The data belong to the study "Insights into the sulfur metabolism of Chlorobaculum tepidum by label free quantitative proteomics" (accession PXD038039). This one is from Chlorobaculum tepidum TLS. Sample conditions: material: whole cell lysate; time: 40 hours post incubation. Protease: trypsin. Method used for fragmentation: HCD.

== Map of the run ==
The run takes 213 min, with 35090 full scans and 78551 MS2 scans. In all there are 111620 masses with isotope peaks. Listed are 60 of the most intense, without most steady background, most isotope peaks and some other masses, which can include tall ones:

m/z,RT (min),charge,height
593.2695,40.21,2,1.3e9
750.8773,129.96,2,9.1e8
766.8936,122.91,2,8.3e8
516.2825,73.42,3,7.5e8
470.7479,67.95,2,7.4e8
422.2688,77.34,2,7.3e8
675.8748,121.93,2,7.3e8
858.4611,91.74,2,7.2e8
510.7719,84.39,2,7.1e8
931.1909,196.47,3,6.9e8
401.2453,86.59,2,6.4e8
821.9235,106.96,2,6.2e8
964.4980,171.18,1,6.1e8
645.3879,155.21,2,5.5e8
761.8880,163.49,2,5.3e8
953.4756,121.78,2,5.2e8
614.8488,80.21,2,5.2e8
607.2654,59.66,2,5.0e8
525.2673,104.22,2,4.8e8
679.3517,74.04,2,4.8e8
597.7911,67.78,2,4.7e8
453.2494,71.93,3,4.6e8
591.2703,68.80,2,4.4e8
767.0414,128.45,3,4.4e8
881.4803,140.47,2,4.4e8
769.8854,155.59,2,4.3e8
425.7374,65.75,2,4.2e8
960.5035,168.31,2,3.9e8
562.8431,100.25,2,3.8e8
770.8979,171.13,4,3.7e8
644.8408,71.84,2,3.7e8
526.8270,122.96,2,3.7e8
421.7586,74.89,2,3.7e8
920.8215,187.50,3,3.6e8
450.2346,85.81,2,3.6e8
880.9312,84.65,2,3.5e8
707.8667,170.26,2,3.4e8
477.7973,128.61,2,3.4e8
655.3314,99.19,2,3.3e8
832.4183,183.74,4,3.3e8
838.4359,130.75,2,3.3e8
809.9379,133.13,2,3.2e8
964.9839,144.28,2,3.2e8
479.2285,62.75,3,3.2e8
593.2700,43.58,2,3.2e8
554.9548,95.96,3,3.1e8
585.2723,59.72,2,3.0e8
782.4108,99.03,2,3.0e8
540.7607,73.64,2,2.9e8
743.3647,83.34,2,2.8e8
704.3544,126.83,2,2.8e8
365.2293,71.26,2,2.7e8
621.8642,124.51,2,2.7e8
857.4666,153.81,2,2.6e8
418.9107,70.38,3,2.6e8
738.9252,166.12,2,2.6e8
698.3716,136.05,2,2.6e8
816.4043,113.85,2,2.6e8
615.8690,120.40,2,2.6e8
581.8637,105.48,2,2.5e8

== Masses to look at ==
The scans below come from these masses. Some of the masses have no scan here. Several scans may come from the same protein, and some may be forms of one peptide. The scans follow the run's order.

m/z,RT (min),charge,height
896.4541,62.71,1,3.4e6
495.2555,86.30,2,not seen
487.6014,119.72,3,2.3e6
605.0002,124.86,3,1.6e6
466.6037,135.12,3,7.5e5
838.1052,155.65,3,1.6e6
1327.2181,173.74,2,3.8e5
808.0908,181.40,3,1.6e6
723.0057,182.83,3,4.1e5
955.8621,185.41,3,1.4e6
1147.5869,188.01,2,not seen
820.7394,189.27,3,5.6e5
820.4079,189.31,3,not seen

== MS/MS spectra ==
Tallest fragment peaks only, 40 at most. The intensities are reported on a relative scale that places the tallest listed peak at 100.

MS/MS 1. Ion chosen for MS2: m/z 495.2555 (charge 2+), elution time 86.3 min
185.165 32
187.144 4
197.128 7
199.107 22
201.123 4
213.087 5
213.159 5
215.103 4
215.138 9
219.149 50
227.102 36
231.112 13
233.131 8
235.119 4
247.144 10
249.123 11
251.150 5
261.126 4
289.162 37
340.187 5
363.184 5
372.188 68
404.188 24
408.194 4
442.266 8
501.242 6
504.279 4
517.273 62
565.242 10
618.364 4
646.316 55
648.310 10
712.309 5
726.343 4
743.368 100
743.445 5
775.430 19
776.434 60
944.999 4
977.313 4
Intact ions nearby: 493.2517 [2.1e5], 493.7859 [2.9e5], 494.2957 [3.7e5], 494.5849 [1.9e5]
Assignments:
y3+ +GGR	289.162
y4+ +D	404.188
y5+ +I	517.273
y6+ +E	646.316
y7+ +P	743.368
y7++	372.188
b2+ +VF	247.144
y7-NH3+	726.343
y7-H2O++	363.184
a2+	219.149
int PE-CO	199.107
int PE	227.102
int PEI	340.187
Top hit: VFPEIDGGR [0.99]
From: Alpha-1,4-glucan:maltose-1-phosphate maltosyltransferase (glgE, Q8KAR6)

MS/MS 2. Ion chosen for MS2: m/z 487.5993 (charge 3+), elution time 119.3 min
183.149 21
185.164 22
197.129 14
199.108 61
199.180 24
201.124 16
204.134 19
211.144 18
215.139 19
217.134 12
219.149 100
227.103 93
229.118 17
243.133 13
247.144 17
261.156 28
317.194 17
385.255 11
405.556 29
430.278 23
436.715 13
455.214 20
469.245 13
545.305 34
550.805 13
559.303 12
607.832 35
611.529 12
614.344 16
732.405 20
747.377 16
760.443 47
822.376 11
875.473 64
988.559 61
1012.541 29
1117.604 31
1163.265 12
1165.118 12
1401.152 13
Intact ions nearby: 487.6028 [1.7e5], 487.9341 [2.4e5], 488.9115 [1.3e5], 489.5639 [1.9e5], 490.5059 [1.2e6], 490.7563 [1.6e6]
Compared with scan 1, this peptide measures about 471.28 Da heavier. Recurring here: that scan's b2+. Shifted by that mass, divided by the ion's charge: scan 1's y3+ to 760.443 (y7+ here), y4+ to 875.473 (y8+ here), y5+ to 988.559 (y9+ here), y6+ to 1117.604 (y10+ here), y7++ to 607.832 (y11++ here).
Assignments:
y7+	760.443
y8+ +D	875.473
y9+ +I	988.559
y10+ +E	1117.604
y10++	559.303
y11++ +P	607.832
y11+++	405.556
b2+ +VF	247.144
a2+	219.149
int PEID	455.214
Top hit: VFPEIDGGRFPVK [0.90]
From: Alpha-1,4-glucan:maltose-1-phosphate maltosyltransferase (glgE, Q8KAR6)

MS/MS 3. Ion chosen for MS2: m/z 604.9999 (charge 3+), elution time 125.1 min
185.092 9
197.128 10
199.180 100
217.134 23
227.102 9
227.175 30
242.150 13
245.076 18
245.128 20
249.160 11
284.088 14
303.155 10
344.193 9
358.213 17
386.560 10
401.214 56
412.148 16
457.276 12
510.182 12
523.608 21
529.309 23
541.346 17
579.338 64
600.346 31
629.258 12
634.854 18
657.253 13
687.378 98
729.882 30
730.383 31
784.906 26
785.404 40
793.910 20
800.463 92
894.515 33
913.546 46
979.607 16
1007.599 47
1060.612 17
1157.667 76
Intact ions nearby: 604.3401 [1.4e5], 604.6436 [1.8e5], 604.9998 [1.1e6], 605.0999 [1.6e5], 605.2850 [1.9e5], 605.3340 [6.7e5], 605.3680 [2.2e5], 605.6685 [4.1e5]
Assignments:
y3+ +PER	401.214
y4+ +K	529.309
y5+ +A	600.346
y6+ +S	687.378
y6++	344.193
y7+ +L	800.463
y8+ +L	913.546
y8++	457.276
y9+ +F	1060.612
y10+ +P	1157.667
y10++	579.338
y13++ +GDE	729.882
y14++ +Q	793.910
b2+ +LL	227.175
y11-H2O++	634.854
y14-H2O++	784.906
y14-NH3++	785.404
a2+	199.180
int PF-CO	217.134
int EP	227.102
int LQ	242.150
int DE	245.076
int PF	245.128
int PFL	358.213
y13++ isotope	730.383
Top hit: LLQGDEPFLLSAKPER [0.99]
From: ATP-dependent RNA helicase DeaD (deaD-1, Q8KET5)

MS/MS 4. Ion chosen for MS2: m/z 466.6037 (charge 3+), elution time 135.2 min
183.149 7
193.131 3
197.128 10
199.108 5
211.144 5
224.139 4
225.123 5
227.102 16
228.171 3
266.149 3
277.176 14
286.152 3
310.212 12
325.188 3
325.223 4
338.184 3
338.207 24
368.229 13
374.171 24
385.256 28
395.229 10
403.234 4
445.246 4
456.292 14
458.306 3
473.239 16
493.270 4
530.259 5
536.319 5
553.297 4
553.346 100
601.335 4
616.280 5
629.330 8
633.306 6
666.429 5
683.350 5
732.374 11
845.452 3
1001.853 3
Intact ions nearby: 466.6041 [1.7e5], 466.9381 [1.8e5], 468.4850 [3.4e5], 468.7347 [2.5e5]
Assignments:
y3+ +PIR	385.256
y3++	193.131
y4+ +A	456.292
y5+ +P	553.346
y5++	277.176
y6+ +L	666.429
b5+	633.306
b6+ +V	732.374
b7+ +L	845.452
y3-NH3+	368.229
y5-NH3+	536.319
b5-NH3+	616.280
int LP-CO	183.149
int PE-CO	199.108
int LP	211.144
int PE	227.102
int PAP	266.149
int VLP	310.212
int PEF	374.171
int PEFV	473.239
Top hit: MKPEFVLPAPIR [0.90]
From: Alpha-1,4-glucan:maltose-1-phosphate maltosyltransferase (glgE, Q8KAR6)

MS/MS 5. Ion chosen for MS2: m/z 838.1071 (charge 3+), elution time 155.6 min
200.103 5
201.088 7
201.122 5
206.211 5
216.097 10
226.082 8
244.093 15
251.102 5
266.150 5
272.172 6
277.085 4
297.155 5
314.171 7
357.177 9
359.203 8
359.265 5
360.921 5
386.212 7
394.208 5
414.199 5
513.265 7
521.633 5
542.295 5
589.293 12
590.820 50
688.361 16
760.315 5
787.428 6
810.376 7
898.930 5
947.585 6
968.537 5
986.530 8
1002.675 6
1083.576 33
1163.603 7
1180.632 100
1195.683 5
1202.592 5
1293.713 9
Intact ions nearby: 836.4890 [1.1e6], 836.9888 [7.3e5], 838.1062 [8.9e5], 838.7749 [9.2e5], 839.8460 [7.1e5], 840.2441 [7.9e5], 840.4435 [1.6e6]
Assignments:
y2+ +PR	272.172
y3+ +S	359.203
y5+ +TE	589.293
y6+ +V	688.361
y7+ +V	787.428
y9+ +AQ	986.530
y10+ +P	1083.576
y10++	542.295
y11+ +P	1180.632
y11++	590.820
y12+ +L	1293.713
b2+ +NE	244.093
b3+ +L	357.177
b4+ +G	414.199
b5+ +V	513.265
y11-NH3+	1163.603
b2-H2O+	226.082
a2+	216.097
int AQ	200.103
int SI	201.122
int PPA	266.150
int PAQ	297.155
int PPAQ	394.208
Top hit: NELGVSASNFSILPPAQVVTESPR [0.99]
From: HTH cro/C1-type domain-containing protein (CT1997, Q8KB01)

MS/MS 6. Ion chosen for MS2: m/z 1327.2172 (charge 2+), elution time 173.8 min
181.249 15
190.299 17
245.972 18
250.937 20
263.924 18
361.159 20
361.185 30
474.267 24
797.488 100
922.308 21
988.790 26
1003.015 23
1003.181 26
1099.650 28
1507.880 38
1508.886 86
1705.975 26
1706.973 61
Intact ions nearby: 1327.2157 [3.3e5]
Assignments:
y3+ +EGR	361.185
y4+ +L	474.267
y7+ +PLL	797.488
y14+	1507.880
y16+ +PT	1705.975
y14+ isotope	1508.886
y16+ isotope	1706.973
Top hit: ALEAVGYENPTPIQASTIPLLLEGR picked at isotope +1 [0.60]
From: ATP-dependent RNA helicase DeaD (deaD-1, Q8KET5), if the peptide is right

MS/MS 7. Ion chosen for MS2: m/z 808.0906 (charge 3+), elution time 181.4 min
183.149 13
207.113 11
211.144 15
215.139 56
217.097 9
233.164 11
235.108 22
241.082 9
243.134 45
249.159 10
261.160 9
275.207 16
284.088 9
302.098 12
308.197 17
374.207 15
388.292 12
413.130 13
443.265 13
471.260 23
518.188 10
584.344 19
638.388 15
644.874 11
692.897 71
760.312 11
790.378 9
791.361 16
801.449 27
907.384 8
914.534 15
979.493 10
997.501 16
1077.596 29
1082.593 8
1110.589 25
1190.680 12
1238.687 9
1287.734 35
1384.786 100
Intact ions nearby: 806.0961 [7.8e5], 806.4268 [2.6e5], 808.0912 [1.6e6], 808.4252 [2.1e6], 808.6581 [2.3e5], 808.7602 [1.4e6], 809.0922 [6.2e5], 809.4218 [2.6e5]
Assignments:
y2+ +KK	275.207
y3+ +L	388.292
y5+ +SY	638.388
y6+ +Y	801.449
y7+ +I	914.534
y8+ +Y	1077.596
y9+ +L	1190.680
y10+ +P	1287.734
y11+ +P	1384.786
y11++	692.897
b2+ +LE	243.134
b7-H2O+	760.312
b8-H2O+	907.384
a2+	215.139
int LP-CO	183.149
int FS-CO	207.113
int LP	211.144
int FS-H2O	217.097
int FL-CO	233.164
int FS	235.108
int FL	261.160
int EGD-H2O	284.088
int EGD	302.098
int LPP	308.197
int PLY	374.207
int PPLY	471.260
int PPLYI	584.344
Top hit: LEEGDFSFLPPLYIYSYLKK [0.99]
From: HTH cro/C1-type domain-containing protein (CT1997, Q8KB01)

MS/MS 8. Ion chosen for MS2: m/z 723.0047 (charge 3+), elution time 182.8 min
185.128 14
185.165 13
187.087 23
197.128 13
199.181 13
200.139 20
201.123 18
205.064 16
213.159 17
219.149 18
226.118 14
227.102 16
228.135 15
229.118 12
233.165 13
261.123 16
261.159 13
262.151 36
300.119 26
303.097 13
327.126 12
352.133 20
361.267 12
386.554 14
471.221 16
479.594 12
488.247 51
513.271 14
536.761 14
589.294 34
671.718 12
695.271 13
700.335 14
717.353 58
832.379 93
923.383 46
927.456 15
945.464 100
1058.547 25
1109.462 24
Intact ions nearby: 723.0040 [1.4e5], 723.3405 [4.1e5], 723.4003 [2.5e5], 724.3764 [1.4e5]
Assignments:
y2+ +SR	262.151
y4+ +PE	488.247
y5+ +T	589.294
y6+ +Q	717.353
y7+ +D	832.379
y8+ +L	945.464
y9+ +I	1058.547
b2+ +M(ox)G	205.064
b3+ +F	352.133
b6+ +IDD	695.271
b8+ +VE	923.383
b9+ +W	1109.462
y4-NH3+	471.221
y8-H2O+	927.456
int ID-CO	201.123
int PE	227.102
int ID	229.118
int FI-CO	233.165
int FI	261.159
Top hit: M(ox)GFIDDVEWILDQTPESR [0.99]
From: ATP-dependent RNA helicase DeaD (deaD-1, Q8KET5)

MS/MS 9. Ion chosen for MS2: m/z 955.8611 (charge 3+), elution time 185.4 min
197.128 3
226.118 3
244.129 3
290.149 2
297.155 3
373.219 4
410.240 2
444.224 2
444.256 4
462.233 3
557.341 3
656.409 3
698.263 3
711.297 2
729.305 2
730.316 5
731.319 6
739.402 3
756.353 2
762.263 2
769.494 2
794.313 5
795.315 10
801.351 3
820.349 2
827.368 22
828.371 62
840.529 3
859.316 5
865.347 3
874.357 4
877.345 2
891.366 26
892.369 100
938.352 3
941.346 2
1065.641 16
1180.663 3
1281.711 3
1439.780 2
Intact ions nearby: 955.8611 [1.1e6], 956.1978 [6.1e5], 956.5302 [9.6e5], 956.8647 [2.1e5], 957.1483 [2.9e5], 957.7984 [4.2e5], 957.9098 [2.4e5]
Assignments:
y3+ +PTR	373.219
y4+ +A	444.256
y5+ +L	557.341
y6+ +V	656.409
y7+ +L	769.494
y8+ +A	840.529
y10+ +PQ	1065.641
y11+ +D	1180.663
y12+ +T	1281.711
y14+ +SA	1439.780
b3+ +TAA	244.129
b5+ +FA	462.233
b3-H2O+	226.118
b5-H2O+	444.224
Top hit: TAAFALPVLSNIDLSATDPQALVLAPTR [0.90]
From: ATP-dependent RNA helicase DeaD (deaD-1, Q8KET5)

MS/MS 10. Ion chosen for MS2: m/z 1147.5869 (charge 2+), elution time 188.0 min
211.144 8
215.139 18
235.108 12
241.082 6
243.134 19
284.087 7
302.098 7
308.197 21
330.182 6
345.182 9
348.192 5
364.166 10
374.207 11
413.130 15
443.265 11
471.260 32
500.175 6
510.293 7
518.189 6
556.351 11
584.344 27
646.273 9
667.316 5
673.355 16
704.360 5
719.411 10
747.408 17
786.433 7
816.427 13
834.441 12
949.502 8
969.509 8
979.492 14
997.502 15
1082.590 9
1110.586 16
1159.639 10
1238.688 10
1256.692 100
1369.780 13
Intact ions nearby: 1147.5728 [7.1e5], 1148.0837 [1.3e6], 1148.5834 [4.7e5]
Against scan 7, the neutral mass is about 128.09 Da lighter. Recurring here: scan 7's b2+. Shifted by that mass: that scan's y5+ to 510.293 (y4+ here), y6+ to 673.355 (y5+ here), y7+ to 786.433 (y6+ here), y8+ to 949.502 (y7+ here), y10+ to 1159.639 (y9+ here).
Assignments:
y4+	510.293
y5+ +Y	673.355
y6+ +I	786.433
y7+ +Y	949.502
y9+ +PL	1159.639
y10+ +P	1256.692
y11+ +L	1369.780
b2+ +LE	243.134
y10-H2O+	1238.688
a2+	215.139
int EGD-H2O	284.087
int EGD	302.098
int LPP	308.197
int SFL-H2O	330.182
int SFL	348.192
int PLY	374.207
int PPLY	471.260
int PPLYI	584.344
int PPLYIY	747.408
Top hit: LEEGDFSFLPPLYIYSYLK [0.90]
From: HTH cro/C1-type domain-containing protein (CT1997, Q8KB01)

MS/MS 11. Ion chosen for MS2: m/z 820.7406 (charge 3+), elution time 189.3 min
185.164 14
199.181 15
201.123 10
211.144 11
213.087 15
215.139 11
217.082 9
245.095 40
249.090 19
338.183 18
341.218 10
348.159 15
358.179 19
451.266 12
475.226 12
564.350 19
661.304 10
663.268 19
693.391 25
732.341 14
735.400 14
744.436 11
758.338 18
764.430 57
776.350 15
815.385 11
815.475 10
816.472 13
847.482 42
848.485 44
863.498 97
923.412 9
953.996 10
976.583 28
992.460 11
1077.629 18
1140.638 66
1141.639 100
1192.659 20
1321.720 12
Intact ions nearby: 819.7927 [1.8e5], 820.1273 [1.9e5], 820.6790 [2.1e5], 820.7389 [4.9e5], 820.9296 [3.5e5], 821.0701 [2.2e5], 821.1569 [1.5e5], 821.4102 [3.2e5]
Assignments:
y2+ +YR	338.183
y3+ +L	451.266
y4+ +L	564.350
y5+ +E	693.391
y6+ +A	764.430
y7+ +V	863.498
y8+ +I	976.583
y9+ +T	1077.629
y10+ +D	1192.659
b2+ +M(ox)T	249.090
b3+ +V	348.159
b6+ +EAD	663.268
b7+ +I	776.350
b8+ +F	923.412
b7-H2O+	758.338
int TV	201.123
int TI	215.139
int TD	217.082
Top hit: M(ox)TVEADIFTDGADTIVAELLYR picked at isotope +1 [0.99]
From: Alpha-1,4-glucan:maltose-1-phosphate maltosyltransferase (glgE, Q8KAR6)

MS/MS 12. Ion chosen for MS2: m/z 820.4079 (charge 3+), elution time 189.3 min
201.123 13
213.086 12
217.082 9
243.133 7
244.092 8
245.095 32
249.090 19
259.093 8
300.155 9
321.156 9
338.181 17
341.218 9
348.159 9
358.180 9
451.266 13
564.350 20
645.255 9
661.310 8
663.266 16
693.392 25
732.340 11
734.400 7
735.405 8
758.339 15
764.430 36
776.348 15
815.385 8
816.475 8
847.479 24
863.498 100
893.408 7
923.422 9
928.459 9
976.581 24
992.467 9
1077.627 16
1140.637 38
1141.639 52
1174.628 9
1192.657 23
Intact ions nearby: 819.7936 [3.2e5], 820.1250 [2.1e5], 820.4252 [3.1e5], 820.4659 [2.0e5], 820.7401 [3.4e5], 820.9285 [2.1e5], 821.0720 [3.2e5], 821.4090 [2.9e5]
Assignments:
y2+ +YR	338.181
y3+ +L	451.266
y4+ +L	564.350
y5+ +E	693.392
y6+ +A	764.430
y7+ +V	863.498
y8+ +I	976.581
y9+ +T	1077.627
y10+ +D	1192.657
b2+ +M(ox)T	249.090
b3+ +V	348.159
b6+ +EAD	663.266
b7+ +I	776.348
b8+ +F	923.422
y2-NH3+	321.156
b6-H2O+	645.255
b7-H2O+	758.339
int TV	201.123
int TD	217.082
int EL	243.133
int DGA	244.092
int VEA	300.155
Top hit: M(ox)TVEADIFTDGADTIVAELLYR [0.99]
From: Alpha-1,4-glucan:maltose-1-phosphate maltosyltransferase (glgE, Q8KAR6)

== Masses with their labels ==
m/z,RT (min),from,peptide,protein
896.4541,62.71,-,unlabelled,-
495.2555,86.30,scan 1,VFPEIDGGR,glgE
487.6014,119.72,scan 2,VFPEIDGGRFPVK,glgE
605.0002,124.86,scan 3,LLQGDEPFLLSAKPER,deaD-1
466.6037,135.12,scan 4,MKPEFVLPAPIR,glgE
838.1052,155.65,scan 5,NELGVSASNFSILPPAQVVTESPR,HTH cro/C1-type domain-containing protein (Q8KB01)
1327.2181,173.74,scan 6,ALEAVGYENPTPIQASTIPLLLEGR picked at isotope +1 (uncertain),"deaD-1, if the peptide is right"
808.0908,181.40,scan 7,LEEGDFSFLPPLYIYSYLKK,HTH cro/C1-type domain-containing protein (Q8KB01)
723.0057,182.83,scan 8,M(ox)GFIDDVEWILDQTPESR,deaD-1
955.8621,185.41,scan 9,TAAFALPVLSNIDLSATDPQALVLAPTR,deaD-1
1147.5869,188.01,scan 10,LEEGDFSFLPPLYIYSYLK,HTH cro/C1-type domain-containing protein (Q8KB01)
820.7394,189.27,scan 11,M(ox)TVEADIFTDGADTIVAELLYR picked at isotope +1,glgE
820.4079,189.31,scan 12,M(ox)TVEADIFTDGADTIVAELLYR,glgE

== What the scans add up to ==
- Scans 1, 2, 4, 11 and 12: 4 peptides of Alpha-1,4-glucan:maltose-1-phosphate maltosyltransferase (glgE, Q8KAR6). These scans cover residues 1-12, 28-40 and 47-68 of its 670 residues.
- Scans 3, 8 and 9: 3 peptides of ATP-dependent RNA helicase DeaD (deaD-1, Q8KET5). These scans cover residues 78-105, 185-202 and 449-464 of its 657 residues. Scan 6 may belong here too.
- Scans 5, 7 and 10: 3 peptides of HTH cro/C1-type domain-containing protein (CT1997, Q8KB01). These scans cover residues 46-65 and 83-106 of its 144 residues.